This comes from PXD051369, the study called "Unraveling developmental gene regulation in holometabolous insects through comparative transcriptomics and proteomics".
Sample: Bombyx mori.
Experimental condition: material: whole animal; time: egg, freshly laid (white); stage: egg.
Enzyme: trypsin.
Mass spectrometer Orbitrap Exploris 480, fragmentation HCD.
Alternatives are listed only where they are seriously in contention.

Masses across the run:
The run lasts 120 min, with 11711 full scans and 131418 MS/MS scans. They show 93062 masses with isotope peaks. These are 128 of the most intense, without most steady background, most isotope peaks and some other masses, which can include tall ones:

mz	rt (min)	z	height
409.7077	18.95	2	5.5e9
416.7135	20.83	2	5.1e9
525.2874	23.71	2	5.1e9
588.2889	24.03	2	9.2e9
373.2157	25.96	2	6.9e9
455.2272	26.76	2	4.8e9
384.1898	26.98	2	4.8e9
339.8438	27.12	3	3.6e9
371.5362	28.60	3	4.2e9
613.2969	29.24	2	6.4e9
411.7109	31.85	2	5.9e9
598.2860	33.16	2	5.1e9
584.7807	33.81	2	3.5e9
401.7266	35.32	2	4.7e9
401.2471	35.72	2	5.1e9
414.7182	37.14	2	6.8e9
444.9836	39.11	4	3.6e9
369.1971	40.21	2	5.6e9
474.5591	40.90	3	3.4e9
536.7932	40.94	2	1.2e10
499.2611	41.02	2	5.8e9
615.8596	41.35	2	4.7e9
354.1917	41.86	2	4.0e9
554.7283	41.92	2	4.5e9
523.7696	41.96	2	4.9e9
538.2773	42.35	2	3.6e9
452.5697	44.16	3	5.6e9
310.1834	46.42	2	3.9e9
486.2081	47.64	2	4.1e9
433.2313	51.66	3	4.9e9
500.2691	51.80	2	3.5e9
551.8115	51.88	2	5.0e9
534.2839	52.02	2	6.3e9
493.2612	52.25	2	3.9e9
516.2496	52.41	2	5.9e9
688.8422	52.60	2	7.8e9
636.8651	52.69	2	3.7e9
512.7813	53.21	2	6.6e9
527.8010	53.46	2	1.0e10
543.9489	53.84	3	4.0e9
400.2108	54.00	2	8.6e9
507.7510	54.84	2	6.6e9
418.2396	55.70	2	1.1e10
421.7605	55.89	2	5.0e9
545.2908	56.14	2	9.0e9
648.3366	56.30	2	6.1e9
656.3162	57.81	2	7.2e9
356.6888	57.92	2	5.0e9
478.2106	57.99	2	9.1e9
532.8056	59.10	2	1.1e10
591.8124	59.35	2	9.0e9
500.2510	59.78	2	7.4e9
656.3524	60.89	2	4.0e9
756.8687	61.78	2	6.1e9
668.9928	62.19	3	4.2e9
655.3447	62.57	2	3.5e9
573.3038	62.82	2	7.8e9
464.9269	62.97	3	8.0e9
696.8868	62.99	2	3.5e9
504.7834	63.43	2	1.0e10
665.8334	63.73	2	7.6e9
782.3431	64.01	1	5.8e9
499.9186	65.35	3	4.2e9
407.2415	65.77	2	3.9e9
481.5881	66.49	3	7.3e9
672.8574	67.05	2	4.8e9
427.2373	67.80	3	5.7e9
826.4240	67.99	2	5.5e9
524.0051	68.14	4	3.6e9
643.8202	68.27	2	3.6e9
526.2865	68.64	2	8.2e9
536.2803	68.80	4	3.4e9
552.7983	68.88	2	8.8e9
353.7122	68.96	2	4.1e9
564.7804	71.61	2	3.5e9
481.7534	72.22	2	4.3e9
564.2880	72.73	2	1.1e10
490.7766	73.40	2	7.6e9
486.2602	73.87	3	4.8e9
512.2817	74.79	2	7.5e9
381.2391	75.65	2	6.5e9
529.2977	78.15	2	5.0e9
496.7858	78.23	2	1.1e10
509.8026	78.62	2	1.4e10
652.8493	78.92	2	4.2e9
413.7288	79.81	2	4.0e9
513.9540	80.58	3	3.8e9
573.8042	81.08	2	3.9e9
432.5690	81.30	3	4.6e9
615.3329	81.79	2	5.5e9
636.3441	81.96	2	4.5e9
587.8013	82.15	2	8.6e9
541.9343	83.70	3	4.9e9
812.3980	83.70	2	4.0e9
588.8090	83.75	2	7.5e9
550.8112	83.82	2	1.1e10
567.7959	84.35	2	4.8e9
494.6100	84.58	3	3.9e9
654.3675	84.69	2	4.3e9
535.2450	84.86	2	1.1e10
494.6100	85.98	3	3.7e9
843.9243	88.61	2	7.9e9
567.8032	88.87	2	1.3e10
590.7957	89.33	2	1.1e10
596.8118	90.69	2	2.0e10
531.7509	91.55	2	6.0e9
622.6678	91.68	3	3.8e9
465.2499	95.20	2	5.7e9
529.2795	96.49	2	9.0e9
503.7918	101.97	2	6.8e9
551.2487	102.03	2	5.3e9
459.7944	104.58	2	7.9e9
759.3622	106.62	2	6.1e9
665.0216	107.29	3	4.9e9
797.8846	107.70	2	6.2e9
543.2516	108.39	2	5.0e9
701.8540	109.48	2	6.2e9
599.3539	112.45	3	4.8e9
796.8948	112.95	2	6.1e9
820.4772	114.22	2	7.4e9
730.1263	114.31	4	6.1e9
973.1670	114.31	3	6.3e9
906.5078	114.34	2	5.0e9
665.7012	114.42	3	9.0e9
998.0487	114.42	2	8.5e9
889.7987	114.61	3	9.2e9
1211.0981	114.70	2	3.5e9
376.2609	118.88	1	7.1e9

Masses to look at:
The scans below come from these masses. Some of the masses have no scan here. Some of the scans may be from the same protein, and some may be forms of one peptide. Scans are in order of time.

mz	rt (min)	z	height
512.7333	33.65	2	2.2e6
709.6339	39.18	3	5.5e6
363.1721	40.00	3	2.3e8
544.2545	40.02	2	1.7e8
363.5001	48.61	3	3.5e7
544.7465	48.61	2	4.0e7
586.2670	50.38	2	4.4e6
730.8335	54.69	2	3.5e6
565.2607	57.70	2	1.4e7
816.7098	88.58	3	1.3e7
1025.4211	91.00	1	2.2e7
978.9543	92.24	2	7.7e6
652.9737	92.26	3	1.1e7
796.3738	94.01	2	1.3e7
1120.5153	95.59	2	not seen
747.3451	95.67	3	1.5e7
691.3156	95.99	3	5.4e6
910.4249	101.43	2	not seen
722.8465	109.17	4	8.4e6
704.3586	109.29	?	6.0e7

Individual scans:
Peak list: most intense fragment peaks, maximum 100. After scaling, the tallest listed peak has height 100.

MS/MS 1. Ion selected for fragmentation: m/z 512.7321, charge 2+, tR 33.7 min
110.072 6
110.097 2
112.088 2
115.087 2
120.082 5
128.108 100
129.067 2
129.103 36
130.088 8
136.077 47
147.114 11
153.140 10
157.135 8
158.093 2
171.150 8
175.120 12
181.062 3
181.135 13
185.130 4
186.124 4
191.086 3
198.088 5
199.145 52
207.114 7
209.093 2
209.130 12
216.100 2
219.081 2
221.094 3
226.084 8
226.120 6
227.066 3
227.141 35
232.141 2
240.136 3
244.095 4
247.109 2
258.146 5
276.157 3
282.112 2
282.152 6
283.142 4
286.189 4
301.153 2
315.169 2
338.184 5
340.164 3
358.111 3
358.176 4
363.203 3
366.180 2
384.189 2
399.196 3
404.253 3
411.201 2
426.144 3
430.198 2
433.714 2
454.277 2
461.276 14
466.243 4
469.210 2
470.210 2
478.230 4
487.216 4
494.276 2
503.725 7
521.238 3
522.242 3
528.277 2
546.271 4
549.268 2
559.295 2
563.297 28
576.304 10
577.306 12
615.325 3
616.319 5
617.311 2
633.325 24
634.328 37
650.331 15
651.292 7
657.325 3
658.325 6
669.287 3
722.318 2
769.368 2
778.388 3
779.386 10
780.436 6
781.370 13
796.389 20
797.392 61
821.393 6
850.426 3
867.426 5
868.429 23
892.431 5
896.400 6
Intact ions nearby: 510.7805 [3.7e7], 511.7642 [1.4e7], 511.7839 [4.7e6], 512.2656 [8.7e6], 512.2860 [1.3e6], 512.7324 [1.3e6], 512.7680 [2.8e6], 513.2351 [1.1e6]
Candidate sequences: {"QDMSPQYR": "99%"}
Peak identities: Imm-R-NH3 = 112.09 | Imm-Y = 136.08 | y1-NH3 = 158.09 | y1 = 175.12 | a2 = 216.10 | b2-H2O = 226.08 | b2-NH3 = 227.07 | b2 = 244.10 | y4(2+) = 282.15 | y2 = 338.18 | b3-NH3 = 358.11 | y3 = 466.24 | prec-H2O(2+) = 503.73 | y4-NH3 = 546.27 | y4 = 563.30 | y5 = 650.33 | y6 = 781.37 | y7 = 896.40

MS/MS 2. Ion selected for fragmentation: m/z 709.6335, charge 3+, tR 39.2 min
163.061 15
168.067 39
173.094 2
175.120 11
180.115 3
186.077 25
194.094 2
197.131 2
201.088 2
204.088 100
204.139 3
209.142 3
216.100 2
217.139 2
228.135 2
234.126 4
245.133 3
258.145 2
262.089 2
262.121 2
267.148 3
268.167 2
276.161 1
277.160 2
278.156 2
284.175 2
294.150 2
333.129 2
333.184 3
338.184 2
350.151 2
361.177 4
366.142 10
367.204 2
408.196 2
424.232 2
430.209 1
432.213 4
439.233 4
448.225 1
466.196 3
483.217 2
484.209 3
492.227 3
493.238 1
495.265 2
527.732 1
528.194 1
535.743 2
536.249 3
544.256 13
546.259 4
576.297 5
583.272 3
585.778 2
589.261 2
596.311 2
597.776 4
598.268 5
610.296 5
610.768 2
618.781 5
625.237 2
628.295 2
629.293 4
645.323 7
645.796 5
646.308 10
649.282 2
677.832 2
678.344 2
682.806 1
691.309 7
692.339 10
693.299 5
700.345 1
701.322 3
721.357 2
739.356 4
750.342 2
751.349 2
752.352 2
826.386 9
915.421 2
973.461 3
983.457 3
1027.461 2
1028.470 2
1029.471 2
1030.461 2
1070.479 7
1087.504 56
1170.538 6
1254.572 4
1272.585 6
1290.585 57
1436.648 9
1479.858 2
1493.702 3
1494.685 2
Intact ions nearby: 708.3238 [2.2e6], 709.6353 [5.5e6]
Candidate sequences: {"N[Glycan:HexNAc2Hex3Fuc1]FSYHTYR at M+1": "90%"}
Peak identities: HexNAc-2H2O oxonium = 168.07 | y1 = 175.12 | HexNAc-H2O oxonium = 186.08 | HexNAc oxonium = 204.09 | a2 = 234.13 | b2 = 262.12 | y2 = 338.18 | y5-H2O(2+) = 361.18 | HexHexNAc oxonium = 366.14 | y3 = 439.23 | Hex2HexNAc oxonium = 528.19 | Y0(2+) = 544.26 | y4 = 576.30 | Y1(2+) = 645.80 | b5 = 649.28 | y5 = 739.36 | y6 = 826.39 | y7 = 973.46 | Y0 = 1087.50 | Y1 = 1290.59 | Y1+Fuc = 1436.65

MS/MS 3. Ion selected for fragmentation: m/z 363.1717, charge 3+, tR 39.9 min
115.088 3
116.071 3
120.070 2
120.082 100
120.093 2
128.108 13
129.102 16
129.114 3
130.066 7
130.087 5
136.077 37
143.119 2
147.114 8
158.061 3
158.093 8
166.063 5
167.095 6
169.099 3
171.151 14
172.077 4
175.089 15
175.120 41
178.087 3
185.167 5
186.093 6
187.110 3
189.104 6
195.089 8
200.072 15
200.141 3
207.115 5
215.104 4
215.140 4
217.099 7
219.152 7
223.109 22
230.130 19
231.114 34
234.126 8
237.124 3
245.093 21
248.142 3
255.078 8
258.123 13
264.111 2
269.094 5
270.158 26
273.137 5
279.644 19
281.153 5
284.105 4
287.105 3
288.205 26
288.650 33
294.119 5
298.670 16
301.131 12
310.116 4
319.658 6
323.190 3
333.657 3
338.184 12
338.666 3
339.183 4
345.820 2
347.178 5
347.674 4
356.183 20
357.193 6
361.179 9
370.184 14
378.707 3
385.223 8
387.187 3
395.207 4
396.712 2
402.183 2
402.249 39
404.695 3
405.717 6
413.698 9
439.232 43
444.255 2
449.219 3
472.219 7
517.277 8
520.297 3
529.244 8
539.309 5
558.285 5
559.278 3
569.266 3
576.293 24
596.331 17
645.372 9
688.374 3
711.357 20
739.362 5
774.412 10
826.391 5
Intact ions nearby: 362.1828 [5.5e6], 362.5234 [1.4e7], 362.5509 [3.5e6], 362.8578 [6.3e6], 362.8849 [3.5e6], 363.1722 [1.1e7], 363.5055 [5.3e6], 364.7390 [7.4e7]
Candidate sequences: {"NFSYHTYR": "99%"}
Peak identities: Imm-F = 120.08 | Imm-R = 129.11 | Imm-Y = 136.08 | y1-NH3 = 158.09 | y1 = 175.12 | a2 = 234.13 | b2-NH3 = 245.09 | y4-H2O(2+) = 279.64 | y4(2+) = 288.65 | y2 = 338.18 | y5-H2O(2+) = 361.18 | y5(2+) = 370.18 | internal-YHT = 402.18 | y6-H2O(2+) = 404.70 | y6(2+) = 413.70 | y3 = 439.23 | y4-H2O = 558.29 | y4 = 576.29 | y5 = 739.36 | y6 = 826.39

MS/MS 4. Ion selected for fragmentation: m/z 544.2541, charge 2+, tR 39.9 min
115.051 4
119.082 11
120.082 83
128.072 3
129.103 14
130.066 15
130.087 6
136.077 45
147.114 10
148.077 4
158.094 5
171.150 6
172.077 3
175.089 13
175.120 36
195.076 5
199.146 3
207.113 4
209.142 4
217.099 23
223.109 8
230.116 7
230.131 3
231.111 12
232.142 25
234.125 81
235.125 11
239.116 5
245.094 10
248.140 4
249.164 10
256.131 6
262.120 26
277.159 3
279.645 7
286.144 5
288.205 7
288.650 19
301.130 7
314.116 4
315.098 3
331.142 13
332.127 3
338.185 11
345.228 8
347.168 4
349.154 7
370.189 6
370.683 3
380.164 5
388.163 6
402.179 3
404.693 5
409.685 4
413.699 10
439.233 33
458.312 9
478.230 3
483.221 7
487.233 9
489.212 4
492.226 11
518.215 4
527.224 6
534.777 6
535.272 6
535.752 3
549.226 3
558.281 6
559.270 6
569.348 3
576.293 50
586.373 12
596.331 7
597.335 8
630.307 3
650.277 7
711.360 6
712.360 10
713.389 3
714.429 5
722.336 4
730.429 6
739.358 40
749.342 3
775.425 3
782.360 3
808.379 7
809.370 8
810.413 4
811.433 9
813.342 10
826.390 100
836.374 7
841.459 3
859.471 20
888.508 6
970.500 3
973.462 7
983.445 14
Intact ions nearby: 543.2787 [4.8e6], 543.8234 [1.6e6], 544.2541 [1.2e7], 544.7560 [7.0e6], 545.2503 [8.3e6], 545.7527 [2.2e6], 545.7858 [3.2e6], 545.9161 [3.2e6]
The same neutral mass as scan 3, at another charge and at about the same time. Shared peaks include that scan's y1, y2, y3, y4, y4(2+), y5, y6 and y6(2+).
Candidate sequences: {"NFSYHTYR": "99%"}
Peak identities: Imm-F = 120.08 | Imm-Y = 136.08 | y1-NH3 = 158.09 | y1 = 175.12 | a2 = 234.13 | internal-HT = 239.12 | b2-NH3 = 245.09 | b2 = 262.12 | y4-H2O(2+) = 279.65 | y4(2+) = 288.65 | internal-YH = 301.13 | b3-H2O = 331.14 | b3-NH3 = 332.13 | y2 = 338.19 | b3 = 349.15 | internal-SYH = 388.16 | internal-YHT = 402.18 | y6-H2O(2+) = 404.69 | y6(2+) = 413.70 | y3 = 439.23 | y7-H2O(2+) = 478.23 | y7(2+) = 487.23 | internal-SYHT = 489.21 | y4-H2O = 558.28 | y4-NH3 = 559.27 | y4 = 576.29 | y5-NH3 = 722.34 | y5 = 739.36 | y6-H2O = 808.38 | y6-NH3 = 809.37 | y6 = 826.39 | y7 = 973.46

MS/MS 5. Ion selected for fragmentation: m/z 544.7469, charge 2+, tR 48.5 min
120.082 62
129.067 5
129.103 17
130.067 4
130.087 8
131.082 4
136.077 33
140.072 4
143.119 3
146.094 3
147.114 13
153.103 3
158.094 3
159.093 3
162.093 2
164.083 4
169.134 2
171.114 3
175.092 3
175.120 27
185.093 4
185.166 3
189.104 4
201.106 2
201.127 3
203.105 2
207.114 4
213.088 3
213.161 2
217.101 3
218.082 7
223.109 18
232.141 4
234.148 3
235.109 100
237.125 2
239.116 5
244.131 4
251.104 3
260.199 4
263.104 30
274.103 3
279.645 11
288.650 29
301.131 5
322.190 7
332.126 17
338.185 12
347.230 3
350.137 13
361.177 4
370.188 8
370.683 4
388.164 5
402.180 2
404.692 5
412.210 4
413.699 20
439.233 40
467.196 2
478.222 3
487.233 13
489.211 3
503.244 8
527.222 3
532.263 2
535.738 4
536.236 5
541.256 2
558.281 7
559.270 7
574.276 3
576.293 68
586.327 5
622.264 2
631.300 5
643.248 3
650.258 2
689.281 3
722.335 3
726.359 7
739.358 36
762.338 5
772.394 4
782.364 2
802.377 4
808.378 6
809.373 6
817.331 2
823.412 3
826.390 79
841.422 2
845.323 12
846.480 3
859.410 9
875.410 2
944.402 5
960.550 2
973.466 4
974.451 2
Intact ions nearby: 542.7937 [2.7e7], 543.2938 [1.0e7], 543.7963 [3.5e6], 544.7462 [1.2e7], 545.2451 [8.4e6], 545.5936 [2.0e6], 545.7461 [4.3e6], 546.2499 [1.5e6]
Against scan 4, this peptide measures about 0.99 Da heavier. Recurring here: that scan's y3, y4, y4(2+), y5, y6, y6(2+), y7 and y7(2+). Shifted by that mass: scan 4's b2 to 263.10, b3 to 350.14.
Candidate sequences: {"N[Deamidated]FSYHTYR": "99%"}
Peak identities: Imm-F = 120.08 | Imm-Y = 136.08 | y1-NH3 = 158.09 | y1 = 175.12 | internal-SY-CO = 223.11 | a2 = 235.11 | internal-HT = 239.12 | internal-SY = 251.10 | b2 = 263.10 | y4-H2O(2+) = 279.65 | y4(2+) = 288.65 | internal-YH = 301.13 | b3-H2O = 332.13 | y2 = 338.19 | b3 = 350.14 | y5-H2O(2+) = 361.18 | internal-SYH = 388.16 | internal-YHT = 402.18 | y6-H2O(2+) = 404.69 | y6(2+) = 413.70 | y3 = 439.23 | y7(2+) = 487.23 | internal-SYHT = 489.21 | prec-H2O(2+) = 535.74 | prec-NH3(2+) = 536.24 | y4-H2O = 558.28 | y4-NH3 = 559.27 | y4 = 576.29 | a5 = 622.26 | b5 = 650.26 | y5-NH3 = 722.34 | y5 = 739.36 | y6-H2O = 808.38 | y6 = 826.39 | y7 = 973.47

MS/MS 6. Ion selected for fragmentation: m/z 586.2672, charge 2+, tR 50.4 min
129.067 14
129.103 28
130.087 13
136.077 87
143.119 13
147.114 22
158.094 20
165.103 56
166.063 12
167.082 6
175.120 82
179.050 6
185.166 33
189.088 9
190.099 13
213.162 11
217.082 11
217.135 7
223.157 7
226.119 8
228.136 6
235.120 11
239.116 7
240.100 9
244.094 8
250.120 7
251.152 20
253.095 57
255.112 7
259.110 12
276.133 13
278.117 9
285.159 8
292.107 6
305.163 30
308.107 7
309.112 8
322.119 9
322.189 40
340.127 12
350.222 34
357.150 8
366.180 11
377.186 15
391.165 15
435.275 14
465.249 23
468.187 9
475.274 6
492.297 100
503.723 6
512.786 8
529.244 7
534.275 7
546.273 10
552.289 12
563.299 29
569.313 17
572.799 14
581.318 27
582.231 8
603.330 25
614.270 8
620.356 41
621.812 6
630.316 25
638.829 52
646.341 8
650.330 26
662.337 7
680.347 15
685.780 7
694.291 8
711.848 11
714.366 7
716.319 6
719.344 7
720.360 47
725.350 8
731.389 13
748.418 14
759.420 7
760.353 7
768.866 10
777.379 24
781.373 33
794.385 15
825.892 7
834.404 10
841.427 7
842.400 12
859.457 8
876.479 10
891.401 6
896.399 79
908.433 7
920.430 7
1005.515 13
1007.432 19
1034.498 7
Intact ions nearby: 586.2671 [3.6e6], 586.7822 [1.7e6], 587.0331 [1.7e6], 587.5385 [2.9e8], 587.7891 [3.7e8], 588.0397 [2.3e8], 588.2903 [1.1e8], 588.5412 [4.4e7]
Relative to scan 1, this peptide measures about 147.07 Da heavier. The peaks in common include that scan's y1, y4, y5, y6 and y7. Shifted by that mass: scan 1's b2 to 391.17 (b3 here).
Candidate sequences: {"FQDMSPQYR": "99%"}
Peak identities: Imm-Y = 136.08 | y1-NH3 = 158.09 | y1 = 175.12 | b2-NH3 = 259.11 | b2 = 276.13 | b3 = 391.17 | y8-H2O(2+) = 503.72 | y4-NH3 = 546.27 | y4 = 563.30 | y5 = 650.33 | y6 = 781.37 | y7 = 896.40 | y8-NH3 = 1007.43

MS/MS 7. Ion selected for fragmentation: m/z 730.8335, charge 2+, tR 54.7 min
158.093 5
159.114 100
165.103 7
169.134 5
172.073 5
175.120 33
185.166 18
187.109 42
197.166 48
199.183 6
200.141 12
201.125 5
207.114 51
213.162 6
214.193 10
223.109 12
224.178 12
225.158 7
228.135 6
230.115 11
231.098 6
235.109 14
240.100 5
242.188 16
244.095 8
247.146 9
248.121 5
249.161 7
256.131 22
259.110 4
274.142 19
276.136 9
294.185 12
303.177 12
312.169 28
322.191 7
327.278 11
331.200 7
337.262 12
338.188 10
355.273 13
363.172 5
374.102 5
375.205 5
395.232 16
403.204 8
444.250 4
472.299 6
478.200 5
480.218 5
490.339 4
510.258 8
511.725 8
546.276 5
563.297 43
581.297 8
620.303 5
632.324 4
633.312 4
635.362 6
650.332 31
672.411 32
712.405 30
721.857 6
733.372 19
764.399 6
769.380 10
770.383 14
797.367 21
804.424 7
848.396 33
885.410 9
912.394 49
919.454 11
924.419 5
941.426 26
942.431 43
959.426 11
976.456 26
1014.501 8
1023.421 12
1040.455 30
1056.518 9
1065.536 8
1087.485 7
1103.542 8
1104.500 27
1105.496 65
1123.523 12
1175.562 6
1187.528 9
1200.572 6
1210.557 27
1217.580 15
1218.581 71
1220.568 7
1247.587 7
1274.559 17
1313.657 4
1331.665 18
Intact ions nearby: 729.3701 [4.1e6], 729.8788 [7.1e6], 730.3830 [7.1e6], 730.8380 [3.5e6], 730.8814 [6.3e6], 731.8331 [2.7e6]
Against scan 6, the neutral mass is about 289.13 Da heavier. The peaks in common include that scan's y1, y4 and y5.
Candidate sequences: {"SVSFQDM[Oxidation]SPQYR": "99%"}
Peak identities: y1-NH3 = 158.09 | a2 = 159.11 | y1 = 175.12 | b2 = 187.11 | b3-H2O = 256.13 | b3 = 274.14 | y2 = 338.19 | b4-H2O = 403.20 | internal-SFQD = 478.20 | y8-H2O(2+) = 511.73 | y4-NH3 = 546.28 | y4 = 563.30 | y5-H2O = 632.32 | y5 = 650.33 | y6-CH4SO = 733.37 | y6 = 797.37 | y7-CH4SO = 848.40 | y7 = 912.39 | y8-CH4SO = 976.46 | y8-NH3 = 1023.42 | y8 = 1040.46 | y9-CH4SO = 1123.52 | y9 = 1187.53 | y10-CH4SO = 1210.56 | y10 = 1274.56

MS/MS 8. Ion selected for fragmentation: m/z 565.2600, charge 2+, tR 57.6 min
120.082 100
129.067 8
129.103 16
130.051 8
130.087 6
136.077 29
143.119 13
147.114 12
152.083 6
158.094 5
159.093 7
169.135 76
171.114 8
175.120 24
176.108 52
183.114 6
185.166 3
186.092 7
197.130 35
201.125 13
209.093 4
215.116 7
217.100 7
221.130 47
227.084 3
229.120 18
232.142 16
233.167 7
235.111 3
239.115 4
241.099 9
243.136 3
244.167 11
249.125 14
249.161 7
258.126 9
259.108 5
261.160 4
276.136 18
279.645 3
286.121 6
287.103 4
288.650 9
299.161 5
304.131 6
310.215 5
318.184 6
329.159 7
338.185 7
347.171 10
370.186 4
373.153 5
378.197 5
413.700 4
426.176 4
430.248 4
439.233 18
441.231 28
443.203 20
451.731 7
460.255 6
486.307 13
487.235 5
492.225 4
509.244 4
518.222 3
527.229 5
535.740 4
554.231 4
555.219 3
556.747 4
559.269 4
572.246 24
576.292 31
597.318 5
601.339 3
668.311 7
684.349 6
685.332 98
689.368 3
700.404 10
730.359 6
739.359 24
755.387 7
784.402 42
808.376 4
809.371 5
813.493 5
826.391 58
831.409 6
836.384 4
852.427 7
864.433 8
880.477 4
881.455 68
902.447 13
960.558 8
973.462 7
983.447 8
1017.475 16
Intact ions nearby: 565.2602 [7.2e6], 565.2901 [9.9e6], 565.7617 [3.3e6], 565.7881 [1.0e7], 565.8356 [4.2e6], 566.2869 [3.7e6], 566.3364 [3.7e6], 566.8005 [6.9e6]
Compared with scan 4, the neutral mass is about 42.01 Da heavier. The peaks in common include scan 4's y3, y4, y4(2+), y5, y6, y6(2+), y7 and y7(2+). Shifted by that mass: scan 4's b2 to 304.13.
Candidate sequences: {"[Acetyl]-NFSYHTYR": "80%"}
Peak identities: Imm-F = 120.08 | a1 = 129.07 | Imm-Y = 136.08 | y1-NH3 = 158.09 | y1 = 175.12 | a2 = 276.14 | y4-H2O(2+) = 279.65 | b2-H2O = 286.12 | b2-NH3 = 287.10 | y4(2+) = 288.65 | b2 = 304.13 | y2 = 338.19 | y5(2+) = 370.19 | b3-H2O = 373.15 | y6(2+) = 413.70 | y3 = 439.23 | y7(2+) = 487.24 | b4 = 554.23 | prec-NH3(2+) = 556.75 | y4-NH3 = 559.27 | y4 = 576.29 | y5 = 739.36 | y6-H2O = 808.38 | y6-NH3 = 809.37 | y6 = 826.39 | y7 = 973.46

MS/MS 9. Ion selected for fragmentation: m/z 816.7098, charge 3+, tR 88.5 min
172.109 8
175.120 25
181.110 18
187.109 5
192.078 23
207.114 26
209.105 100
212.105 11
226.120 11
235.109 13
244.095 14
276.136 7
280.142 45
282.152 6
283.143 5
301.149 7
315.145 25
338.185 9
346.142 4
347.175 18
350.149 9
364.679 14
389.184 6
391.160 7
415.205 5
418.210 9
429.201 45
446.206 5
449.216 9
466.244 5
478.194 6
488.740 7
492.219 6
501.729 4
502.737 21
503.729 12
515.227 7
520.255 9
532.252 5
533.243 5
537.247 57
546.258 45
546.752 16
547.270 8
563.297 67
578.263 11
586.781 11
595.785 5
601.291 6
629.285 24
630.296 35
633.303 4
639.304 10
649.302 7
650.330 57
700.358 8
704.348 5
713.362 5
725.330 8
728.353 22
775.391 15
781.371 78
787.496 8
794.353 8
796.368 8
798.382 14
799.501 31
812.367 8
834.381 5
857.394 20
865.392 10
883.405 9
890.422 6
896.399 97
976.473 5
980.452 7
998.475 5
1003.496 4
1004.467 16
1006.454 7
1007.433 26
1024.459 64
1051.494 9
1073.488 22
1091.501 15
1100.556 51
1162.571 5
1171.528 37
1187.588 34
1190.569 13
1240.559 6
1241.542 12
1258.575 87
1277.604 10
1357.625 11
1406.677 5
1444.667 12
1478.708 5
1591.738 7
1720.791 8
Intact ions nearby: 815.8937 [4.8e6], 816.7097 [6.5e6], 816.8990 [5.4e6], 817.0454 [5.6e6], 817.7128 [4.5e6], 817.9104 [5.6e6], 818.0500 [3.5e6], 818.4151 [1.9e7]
Relative to scan 6, this peptide measures about 1276.59 Da heavier. Recurring here: scan 6's y1, y4, y5, y6 and y7.
Candidate sequences: {"AHAPDHVEFSVSFQDMSPQYR": "99%"}
Peak identities: y1 = 175.12 | a2 = 181.11 | internal-SV = 187.11 | internal-FS-CO = 207.11 | b2 = 209.11 | internal-PQ = 226.12 | internal-FS = 235.11 | internal-QD = 244.10 | internal-FQ = 276.14 | b3 = 280.14 | y4(2+) = 282.15 | b6(2+) = 315.15 | y2 = 338.19 | internal-PDH = 350.15 | b7(2+) = 364.68 | internal-PQY = 389.18 | b8(2+) = 429.20 | y3-NH3 = 449.22 | y3 = 466.24 | internal-SFQD = 478.19 | b5 = 492.22 | b9(2+) = 502.74 | y8-H2O(2+) = 503.73 | b10-H2O(2+) = 537.25 | b10(2+) = 546.26 | y4 = 563.30 | internal-PDHVE = 578.26 | b11-H2O(2+) = 586.78 | b11(2+) = 595.79 | a6 = 601.29 | b6 = 629.29 | b12-H2O(2+) = 630.30 | y5-NH3 = 633.30 | b12(2+) = 639.30 | y5 = 650.33 | a7 = 700.36 | internal-PDHVEF = 725.33 | b7 = 728.35 | y6 = 781.37 | y13(2+) = 796.37 | b15(2+) = 834.38 | b8 = 857.39 | y7 = 896.40 | a9 = 976.47 | b9 = 1004.47 | y8-H2O = 1006.45 | y8-NH3 = 1007.43 | y8 = 1024.46 | b10-H2O = 1073.49 | b10 = 1091.50 | a11 = 1162.57 | y9 = 1171.53 | b11 = 1190.57 | y10-H2O = 1240.56 | y10-NH3 = 1241.54 | b12 = 1277.60 | y11 = 1357.63 | y12 = 1444.67 | y13 = 1591.74 | y14 = 1720.79

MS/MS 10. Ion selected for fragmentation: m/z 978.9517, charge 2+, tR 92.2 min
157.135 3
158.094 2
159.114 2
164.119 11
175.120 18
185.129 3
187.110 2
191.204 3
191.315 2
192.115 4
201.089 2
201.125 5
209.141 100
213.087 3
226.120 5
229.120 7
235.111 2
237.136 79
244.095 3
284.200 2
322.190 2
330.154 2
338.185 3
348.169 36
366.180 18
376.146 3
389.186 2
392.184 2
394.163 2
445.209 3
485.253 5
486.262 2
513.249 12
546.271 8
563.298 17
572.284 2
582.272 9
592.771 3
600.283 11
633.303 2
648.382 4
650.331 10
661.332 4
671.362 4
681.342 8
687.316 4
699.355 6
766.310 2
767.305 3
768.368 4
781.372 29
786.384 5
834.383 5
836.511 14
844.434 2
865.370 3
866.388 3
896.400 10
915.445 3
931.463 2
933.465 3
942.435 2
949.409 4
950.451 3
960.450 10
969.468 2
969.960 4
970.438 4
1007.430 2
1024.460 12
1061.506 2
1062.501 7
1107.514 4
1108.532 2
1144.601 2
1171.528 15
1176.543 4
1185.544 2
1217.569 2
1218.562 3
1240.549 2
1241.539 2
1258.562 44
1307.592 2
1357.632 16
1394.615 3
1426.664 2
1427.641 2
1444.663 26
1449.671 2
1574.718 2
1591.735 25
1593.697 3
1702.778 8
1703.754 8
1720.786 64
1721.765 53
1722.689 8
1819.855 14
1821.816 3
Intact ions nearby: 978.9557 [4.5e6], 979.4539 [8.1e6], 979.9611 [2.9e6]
Compared with scan 9, this peptide measures about 491.22 Da lighter. Recurring here: that scan's y6, y7, y8, y9, y11, y12, y13 and y14. Moved by the same mass: that scan's b7 to 237.14 (b2 here), b8 to 366.18 (b3 here), b9 to 513.25 (b4 here), b10 to 600.28 (b5 here), b11 to 699.36 (b6 here).
Candidate sequences: {"HVEFSVSFQDMSPQYR": "99%"}
Peak identities: y1-NH3 = 158.09 | internal-SV-CO = 159.11 | y1 = 175.12 | internal-SV = 187.11 | internal-VE-CO = 201.13 | a2 = 209.14 | internal-PQ = 226.12 | internal-VE = 229.12 | internal-FS = 235.11 | b2 = 237.14 | internal-QD = 244.10 | y2 = 338.19 | b3-H2O = 348.17 | b3 = 366.18 | internal-PQY = 389.19 | a4 = 485.25 | b4 = 513.25 | y4-NH3 = 546.27 | y4 = 563.30 | a5 = 572.28 | b5-H2O = 582.27 | b5 = 600.28 | y5-NH3 = 633.30 | y5 = 650.33 | b6-H2O = 681.34 | b6 = 699.36 | b7-H2O = 768.37 | y6 = 781.37 | b7 = 786.38 | y7 = 896.40 | b8-H2O = 915.45 | prec-H2O(2+) = 969.96 | prec-NH3(2+) = 970.44 | y8-NH3 = 1007.43 | y8 = 1024.46 | b9 = 1061.51 | y9 = 1171.53 | b10 = 1176.54 | y10-H2O = 1240.55 | y10-NH3 = 1241.54 | y10 = 1258.56 | b11 = 1307.59 | y11 = 1357.63 | b12 = 1394.62 | y12-H2O = 1426.66 | y12-NH3 = 1427.64 | y12 = 1444.66 | y13-NH3 = 1574.72 | y13 = 1591.74 | y14-H2O = 1702.78 | y14-NH3 = 1703.75 | y14 = 1720.79 | y15 = 1819.86

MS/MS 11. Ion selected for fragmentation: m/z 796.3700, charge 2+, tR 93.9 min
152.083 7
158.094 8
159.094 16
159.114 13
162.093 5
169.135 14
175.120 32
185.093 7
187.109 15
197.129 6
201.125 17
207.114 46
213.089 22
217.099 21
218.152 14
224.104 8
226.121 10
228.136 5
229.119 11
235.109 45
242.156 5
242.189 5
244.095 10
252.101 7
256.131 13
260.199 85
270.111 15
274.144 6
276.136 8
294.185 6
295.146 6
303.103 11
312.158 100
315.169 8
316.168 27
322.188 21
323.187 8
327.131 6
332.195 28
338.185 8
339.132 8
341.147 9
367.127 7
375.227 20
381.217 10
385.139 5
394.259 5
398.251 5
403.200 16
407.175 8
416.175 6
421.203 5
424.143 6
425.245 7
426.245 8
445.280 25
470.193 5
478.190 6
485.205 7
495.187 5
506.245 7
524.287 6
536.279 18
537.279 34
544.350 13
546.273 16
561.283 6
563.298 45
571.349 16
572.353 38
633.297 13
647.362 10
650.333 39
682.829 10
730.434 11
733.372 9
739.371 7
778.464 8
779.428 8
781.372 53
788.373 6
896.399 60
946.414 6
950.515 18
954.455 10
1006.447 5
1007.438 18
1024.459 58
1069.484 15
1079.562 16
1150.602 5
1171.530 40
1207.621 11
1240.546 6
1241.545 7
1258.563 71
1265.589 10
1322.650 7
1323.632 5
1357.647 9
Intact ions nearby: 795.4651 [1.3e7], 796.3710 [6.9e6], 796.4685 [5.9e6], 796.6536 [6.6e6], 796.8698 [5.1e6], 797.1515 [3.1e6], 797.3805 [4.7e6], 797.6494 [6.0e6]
Relative to scan 10, the neutral mass is about 365.16 Da lighter. Shared peaks include that scan's y2, y4, y5, y6, y7, y8, y9 and y10.
Candidate sequences: {"FSVSFQDMSPQYR": "99%"}
Peak identities: y1-NH3 = 158.09 | y1 = 175.12 | a2 = 207.11 | b2-H2O = 217.10 | b2 = 235.11 | internal-SVS-H2O = 256.13 | internal-SVS = 274.14 | b3-H2O = 316.17 | y2 = 338.19 | b4-H2O = 403.20 | y4-NH3 = 546.27 | y4 = 563.30 | y5 = 650.33 | y6 = 781.37 | y7 = 896.40 | y8-H2O = 1006.45 | y8-NH3 = 1007.44 | y8 = 1024.46 | y9 = 1171.53 | y10-H2O = 1240.55 | y10-NH3 = 1241.55 | y10 = 1258.56

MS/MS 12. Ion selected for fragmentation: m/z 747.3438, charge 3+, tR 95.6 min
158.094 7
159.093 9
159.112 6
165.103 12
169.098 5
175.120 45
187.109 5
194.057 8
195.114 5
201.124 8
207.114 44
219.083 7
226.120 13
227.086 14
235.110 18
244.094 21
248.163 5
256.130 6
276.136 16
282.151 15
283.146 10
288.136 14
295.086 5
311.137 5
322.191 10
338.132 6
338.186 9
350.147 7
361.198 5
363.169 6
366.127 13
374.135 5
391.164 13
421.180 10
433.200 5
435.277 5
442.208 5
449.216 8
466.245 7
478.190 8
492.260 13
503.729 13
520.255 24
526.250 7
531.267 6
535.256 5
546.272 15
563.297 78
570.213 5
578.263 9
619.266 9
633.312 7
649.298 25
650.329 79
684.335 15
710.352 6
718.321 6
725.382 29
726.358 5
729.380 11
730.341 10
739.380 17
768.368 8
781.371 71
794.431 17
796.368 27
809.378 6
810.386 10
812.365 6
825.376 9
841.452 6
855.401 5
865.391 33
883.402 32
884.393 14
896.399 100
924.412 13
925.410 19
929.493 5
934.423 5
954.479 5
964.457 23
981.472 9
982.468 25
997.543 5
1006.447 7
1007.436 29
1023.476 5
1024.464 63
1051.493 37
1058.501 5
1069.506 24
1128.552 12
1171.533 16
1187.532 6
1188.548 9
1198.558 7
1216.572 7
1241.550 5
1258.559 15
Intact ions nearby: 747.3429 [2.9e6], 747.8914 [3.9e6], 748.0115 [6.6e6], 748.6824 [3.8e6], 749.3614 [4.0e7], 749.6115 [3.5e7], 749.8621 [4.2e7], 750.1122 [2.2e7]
Against scan 9, this peptide measures about 208.10 Da lighter. Shared peaks include scan 9's y3, y4, y4(2+), y5, y6, y7, y8 and y9. Moved by the same mass, divided by the ion's charge: that scan's b7 to 520.26 (b5 here), b8 to 649.30 (b6 here), b9 to 796.37 (b7 here), b10 to 883.40 (b8 here), b10(2+) to 442.21 (b8(2+) here).
Candidate sequences: {"APDHVEFSVSFQDMSPQYR": "99%"}
Peak identities: y1-NH3 = 158.09 | internal-SV-CO = 159.11 | b2 = 169.10 | y1 = 175.12 | internal-SV = 187.11 | internal-FS-CO = 207.11 | internal-MS = 219.08 | internal-PQ = 226.12 | internal-FS = 235.11 | internal-QD = 244.09 | a3 = 256.13 | internal-FQ = 276.14 | y4(2+) = 282.15 | y2 = 338.19 | internal-PDH = 350.15 | internal-SFQ = 363.17 | internal-FQD = 391.16 | b8-H2O(2+) = 433.20 | b8(2+) = 442.21 | y3-NH3 = 449.22 | y3 = 466.25 | a5 = 492.26 | y8-H2O(2+) = 503.73 | b5 = 520.26 | b10-H2O(2+) = 526.25 | b10(2+) = 535.26 | y4-NH3 = 546.27 | y4 = 563.30 | internal-PDHVE = 578.26 | b6 = 649.30 | y5 = 650.33 | b13(2+) = 730.34 | a7 = 768.37 | y6 = 781.37 | b7 = 796.37 | a8 = 855.40 | b8-H2O = 865.39 | b8 = 883.40 | y7 = 896.40 | a9 = 954.48 | b9-H2O = 964.46 | b9 = 982.47 | y8-H2O = 1006.45 | y8-NH3 = 1007.44 | y8 = 1024.46 | b10-H2O = 1051.49 | b10 = 1069.51 | y9 = 1171.53 | b11-H2O = 1198.56 | b11 = 1216.57 | y10 = 1258.56

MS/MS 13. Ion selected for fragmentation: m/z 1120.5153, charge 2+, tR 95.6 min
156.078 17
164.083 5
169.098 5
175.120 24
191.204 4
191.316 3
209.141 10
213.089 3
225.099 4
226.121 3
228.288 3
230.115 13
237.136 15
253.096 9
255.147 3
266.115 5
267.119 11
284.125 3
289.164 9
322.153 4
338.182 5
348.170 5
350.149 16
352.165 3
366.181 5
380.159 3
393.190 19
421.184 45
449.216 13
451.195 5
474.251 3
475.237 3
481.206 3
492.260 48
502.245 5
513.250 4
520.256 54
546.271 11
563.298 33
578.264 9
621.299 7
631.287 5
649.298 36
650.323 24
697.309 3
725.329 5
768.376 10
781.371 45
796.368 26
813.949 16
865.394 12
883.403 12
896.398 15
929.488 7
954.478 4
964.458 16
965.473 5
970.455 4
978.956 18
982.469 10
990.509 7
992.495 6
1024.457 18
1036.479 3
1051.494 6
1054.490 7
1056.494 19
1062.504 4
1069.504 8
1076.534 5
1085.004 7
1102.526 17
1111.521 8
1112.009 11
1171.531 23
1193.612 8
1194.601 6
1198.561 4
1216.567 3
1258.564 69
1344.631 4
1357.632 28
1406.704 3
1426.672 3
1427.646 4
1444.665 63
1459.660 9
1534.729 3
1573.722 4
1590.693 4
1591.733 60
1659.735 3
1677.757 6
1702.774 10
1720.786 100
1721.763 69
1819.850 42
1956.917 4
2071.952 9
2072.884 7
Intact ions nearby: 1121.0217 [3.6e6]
The same neutral mass as scan 12, in a different charge state and at about the same time. Recurring here: that scan's y2, y4, y5, y6, y7, y8, y9 and y10.
Candidate sequences: {"APDHVEFSVSFQDMSPQYR": "99%"}
Peak identities: b2 = 169.10 | y1 = 175.12 | internal-HV-CO = 209.14 | internal-PD = 213.09 | internal-DH-CO = 225.10 | internal-PQ = 226.12 | internal-HV = 237.14 | internal-DH = 253.10 | b3-H2O = 266.12 | b3 = 284.13 | y2 = 338.18 | internal-HVE-H2O = 348.17 | internal-PDH = 350.15 | internal-DHV = 352.17 | internal-HVE = 366.18 | a4 = 393.19 | b4 = 421.18 | y3-NH3 = 449.22 | internal-DHVE = 481.21 | a5 = 492.26 | b5-H2O = 502.25 | internal-HVEF = 513.25 | b5 = 520.26 | y4-NH3 = 546.27 | y4 = 563.30 | internal-PDHVE = 578.26 | a6 = 621.30 | b6-H2O = 631.29 | b6 = 649.30 | y5 = 650.32 | internal-PDHVEF = 725.33 | a7 = 768.38 | y6 = 781.37 | b7 = 796.37 | b8-H2O = 865.39 | b8 = 883.40 | y7 = 896.40 | a9 = 954.48 | b9-H2O = 964.46 | y16-NH3(2+) = 970.46 | y16(2+) = 978.96 | b9 = 982.47 | y8 = 1024.46 | y17(2+) = 1036.48 | b10-H2O = 1051.49 | b10 = 1069.50 | y18(2+) = 1085.00 | prec-H2O(2+) = 1111.52 | prec-NH3(2+) = 1112.01 | y9 = 1171.53 | b11-H2O = 1198.56 | b11 = 1216.57 | y10 = 1258.56 | b12 = 1344.63 | y11 = 1357.63 | y12-NH3 = 1427.65 | y12 = 1444.67 | b13 = 1459.66 | y13-H2O = 1573.72 | b14 = 1590.69 | y13 = 1591.73 | b15-H2O = 1659.74 | y14-H2O = 1702.77 | y14 = 1720.79 | y15 = 1819.85 | y16 = 1956.92 | y17 = 2071.95

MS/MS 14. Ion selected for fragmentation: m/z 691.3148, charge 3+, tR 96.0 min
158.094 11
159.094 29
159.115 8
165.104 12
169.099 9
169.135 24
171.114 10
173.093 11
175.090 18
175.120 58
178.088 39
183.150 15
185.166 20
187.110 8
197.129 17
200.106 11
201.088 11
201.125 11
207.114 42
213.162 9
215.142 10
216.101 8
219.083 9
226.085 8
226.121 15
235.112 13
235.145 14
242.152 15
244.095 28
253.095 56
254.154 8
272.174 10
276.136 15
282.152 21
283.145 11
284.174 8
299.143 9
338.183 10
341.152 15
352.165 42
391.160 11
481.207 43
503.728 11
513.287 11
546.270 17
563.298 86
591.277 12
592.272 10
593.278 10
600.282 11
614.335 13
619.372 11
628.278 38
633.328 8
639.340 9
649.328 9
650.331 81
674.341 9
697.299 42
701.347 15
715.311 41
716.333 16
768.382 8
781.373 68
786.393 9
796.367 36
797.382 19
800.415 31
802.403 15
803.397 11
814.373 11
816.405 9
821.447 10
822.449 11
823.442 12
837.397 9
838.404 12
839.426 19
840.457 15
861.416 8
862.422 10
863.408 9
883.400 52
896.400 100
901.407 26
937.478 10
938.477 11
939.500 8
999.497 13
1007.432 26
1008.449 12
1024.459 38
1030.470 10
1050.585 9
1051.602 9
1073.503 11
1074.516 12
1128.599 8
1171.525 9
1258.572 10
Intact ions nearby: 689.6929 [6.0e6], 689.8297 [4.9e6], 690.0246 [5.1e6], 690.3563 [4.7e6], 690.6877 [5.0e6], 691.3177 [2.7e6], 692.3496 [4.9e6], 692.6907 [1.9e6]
Relative to scan 10, the neutral mass is about 115.03 Da heavier. Shared peaks include that scan's y2, y4, y5, y6, y7, y8, y9 and y10. Moved by the same mass: scan 10's b2 to 352.17 (b3 here), b3 to 481.21 (b4 here), b4 to 628.28 (b5 here), b5 to 715.31 (b6 here), b6 to 814.37 (b7 here).
Candidate sequences: {"DHVEFSVSFQDMSPQYR": "99%"}
Peak identities: y1-NH3 = 158.09 | internal-SV-CO = 159.12 | internal-SV-H2O = 169.10 | y1 = 175.12 | internal-SV = 187.11 | internal-QD-CO = 216.10 | internal-MS = 219.08 | internal-PQ = 226.12 | internal-QD = 244.10 | b2 = 253.10 | internal-FQ = 276.14 | y4(2+) = 282.15 | y2 = 338.18 | b3 = 352.17 | b4 = 481.21 | y8-H2O(2+) = 503.73 | y4-NH3 = 546.27 | y4 = 563.30 | a5 = 600.28 | b5 = 628.28 | y5 = 650.33 | b6-H2O = 697.30 | b6 = 715.31 | y6 = 781.37 | y13(2+) = 796.37 | b7 = 814.37 | b8-H2O = 883.40 | y7 = 896.40 | b8 = 901.41 | y8-NH3 = 1007.43 | y8 = 1024.46 | b9-H2O = 1030.47 | y9 = 1171.53 | y10 = 1258.57

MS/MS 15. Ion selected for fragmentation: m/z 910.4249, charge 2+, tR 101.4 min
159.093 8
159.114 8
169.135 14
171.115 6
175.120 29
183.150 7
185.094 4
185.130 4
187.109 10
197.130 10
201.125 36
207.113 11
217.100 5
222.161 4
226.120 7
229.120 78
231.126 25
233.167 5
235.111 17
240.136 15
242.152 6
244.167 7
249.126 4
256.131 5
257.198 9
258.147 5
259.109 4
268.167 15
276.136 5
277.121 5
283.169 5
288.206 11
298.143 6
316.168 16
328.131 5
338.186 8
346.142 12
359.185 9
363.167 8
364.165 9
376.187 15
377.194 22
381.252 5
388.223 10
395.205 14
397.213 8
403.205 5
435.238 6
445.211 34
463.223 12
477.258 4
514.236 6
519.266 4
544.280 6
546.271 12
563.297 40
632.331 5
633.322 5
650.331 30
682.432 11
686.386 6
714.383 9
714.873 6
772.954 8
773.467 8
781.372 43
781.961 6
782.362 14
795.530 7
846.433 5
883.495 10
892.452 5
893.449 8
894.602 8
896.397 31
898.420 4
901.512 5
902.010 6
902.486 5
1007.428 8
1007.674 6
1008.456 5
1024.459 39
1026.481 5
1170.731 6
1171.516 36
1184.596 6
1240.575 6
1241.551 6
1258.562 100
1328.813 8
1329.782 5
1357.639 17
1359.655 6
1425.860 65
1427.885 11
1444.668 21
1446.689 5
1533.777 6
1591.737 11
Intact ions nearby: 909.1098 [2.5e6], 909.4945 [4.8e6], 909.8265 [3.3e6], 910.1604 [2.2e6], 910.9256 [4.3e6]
Relative to scan 10, this peptide measures about 137.05 Da lighter. Shared peaks include that scan's y5, y6, y7, y8, y10, y11, y12 and y13. Moved by the same mass: scan 10's b3 to 229.12 (b2 here), b4 to 376.19 (b3 here), b5 to 463.22 (b4 here).
Candidate sequences: {"VEFSVSFQDMSPQYR": "99%"}
Peak identities: internal-SV-CO = 159.11 | y1 = 175.12 | internal-SP = 185.09 | internal-SV = 187.11 | a2 = 201.13 | internal-FS-CO = 207.11 | internal-FS-H2O = 217.10 | internal-PQ = 226.12 | b2 = 229.12 | internal-FS = 235.11 | internal-EF-CO = 249.13 | internal-EF-H2O = 259.11 | internal-FQ = 276.14 | internal-EF = 277.12 | y2 = 338.19 | internal-SFQ = 363.17 | b3 = 376.19 | b4-H2O = 445.21 | b4 = 463.22 | b5-H2O = 544.28 | y4-NH3 = 546.27 | y4 = 563.30 | y5 = 650.33 | y6 = 781.37 | y7 = 896.40 | y8-NH3 = 1007.43 | y8 = 1024.46 | y10 = 1258.56 | y11 = 1357.64 | y12 = 1444.67 | y13 = 1591.74

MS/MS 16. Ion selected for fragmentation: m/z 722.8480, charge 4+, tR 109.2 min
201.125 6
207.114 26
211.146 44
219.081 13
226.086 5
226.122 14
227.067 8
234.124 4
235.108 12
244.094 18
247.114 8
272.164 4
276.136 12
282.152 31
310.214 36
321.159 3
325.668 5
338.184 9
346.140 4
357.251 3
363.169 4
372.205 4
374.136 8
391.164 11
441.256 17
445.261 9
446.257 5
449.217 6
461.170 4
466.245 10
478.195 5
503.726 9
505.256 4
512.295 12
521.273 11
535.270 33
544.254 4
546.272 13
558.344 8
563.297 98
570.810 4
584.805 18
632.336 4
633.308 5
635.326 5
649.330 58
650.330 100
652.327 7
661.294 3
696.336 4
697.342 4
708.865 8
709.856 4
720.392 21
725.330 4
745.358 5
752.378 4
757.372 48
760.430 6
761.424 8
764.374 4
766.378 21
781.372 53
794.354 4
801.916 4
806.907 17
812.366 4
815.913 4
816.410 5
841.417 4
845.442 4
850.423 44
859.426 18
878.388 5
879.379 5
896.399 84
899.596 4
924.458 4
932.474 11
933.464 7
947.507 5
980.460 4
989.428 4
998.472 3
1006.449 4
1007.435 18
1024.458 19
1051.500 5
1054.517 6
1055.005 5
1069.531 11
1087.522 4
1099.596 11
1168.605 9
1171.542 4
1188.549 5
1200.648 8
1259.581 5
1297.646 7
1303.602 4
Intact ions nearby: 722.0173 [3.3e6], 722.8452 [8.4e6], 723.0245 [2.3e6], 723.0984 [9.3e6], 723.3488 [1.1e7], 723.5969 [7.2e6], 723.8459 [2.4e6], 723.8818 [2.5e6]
Compared with scan 9, the neutral mass is about 440.26 Da heavier. Recurring here: scan 9's y2, y3, y4, y4(2+), y5, y6, y7 and y8. Moved by the same mass, divided by the ion's charge: scan 9's b3 to 720.39 (b7 here), b5 to 932.47 (b9 here), b6 to 1069.53 (b10 here), b6(2+) to 535.27 (b10(2+) here), b7 to 1168.61 (b11 here).
Candidate sequences: {"[Delta:H(2)C(2)]-AIVMAHAPDHVEFSVSFQDMSPQYR": "90%"}
Peak identities: internal-FS-CO = 207.11 | b2 = 211.15 | internal-MS = 219.08 | internal-PQ = 226.12 | internal-FS = 235.11 | internal-QD = 244.09 | internal-FQ = 276.14 | y4(2+) = 282.15 | b3 = 310.21 | y2-NH3 = 321.16 | y5(2+) = 325.67 | y2 = 338.18 | internal-SFQ = 363.17 | internal-FQD = 391.16 | b4 = 441.26 | y3-NH3 = 449.22 | y3 = 466.25 | internal-SFQD = 478.20 | y8-H2O(2+) = 503.73 | b5 = 512.30 | b10(2+) = 535.27 | y4-NH3 = 546.27 | y4 = 563.30 | b11(2+) = 584.81 | y5-NH3 = 633.31 | b12(2+) = 649.33 | y5 = 650.33 | b7 = 720.39 | internal-PDHVEF = 725.33 | b14-H2O(2+) = 757.37 | b14(2+) = 766.38 | y6 = 781.37 | b15-H2O(2+) = 806.91 | b15(2+) = 815.91 | b15(2+) M+1 = 816.41 | b16-H2O(2+) = 850.42 | b16(2+) = 859.43 | y7-H2O = 878.39 | y7-NH3 = 879.38 | y7 = 896.40 | b9 = 932.47 | y8-H2O = 1006.45 | y8-NH3 = 1007.44 | y8 = 1024.46 | b19(2+) = 1054.52 | b10 = 1069.53 | b11 = 1168.61 | b12 = 1297.65

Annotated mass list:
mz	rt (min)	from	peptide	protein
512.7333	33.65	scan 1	QDMSPQYR	VG
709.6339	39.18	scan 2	N[Glycan:HexNAc2Hex3Fuc1]FSYHTYR at M+1	VG
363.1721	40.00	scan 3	NFSYHTYR	VG
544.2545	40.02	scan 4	NFSYHTYR	VG
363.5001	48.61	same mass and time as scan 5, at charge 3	N[Deamidated]FSYHTYR	VG
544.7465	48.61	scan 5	N[Deamidated]FSYHTYR	VG
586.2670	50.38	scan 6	FQDMSPQYR	VG
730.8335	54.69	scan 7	SVSFQDM[Oxidation]SPQYR	VG
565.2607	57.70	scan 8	[Acetyl]-NFSYHTYR (uncertain)	VG, if the peptide is right
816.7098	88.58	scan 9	AHAPDHVEFSVSFQDMSPQYR	VG
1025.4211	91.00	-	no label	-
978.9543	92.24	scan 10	HVEFSVSFQDMSPQYR	VG
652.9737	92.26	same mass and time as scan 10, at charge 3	HVEFSVSFQDMSPQYR	VG
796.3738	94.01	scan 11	FSVSFQDMSPQYR	VG
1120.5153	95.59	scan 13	APDHVEFSVSFQDMSPQYR	VG
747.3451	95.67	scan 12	APDHVEFSVSFQDMSPQYR	VG
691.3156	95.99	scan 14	DHVEFSVSFQDMSPQYR	VG
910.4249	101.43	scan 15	VEFSVSFQDMSPQYR	VG
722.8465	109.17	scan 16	[Delta:H(2)C(2)]-AIVMAHAPDHVEFSVSFQDMSPQYR	VG
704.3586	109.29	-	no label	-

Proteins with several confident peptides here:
- Scans 1, 2, 3, 4, 5, 6, 7, 9, 10, 11, 12, 13, 14, 15 and 16: 11 peptides of Vitellogenin (VG, Q27309). These scans cover residues 1332-1364 of its 1782 residues. Scan 8 may belong here too.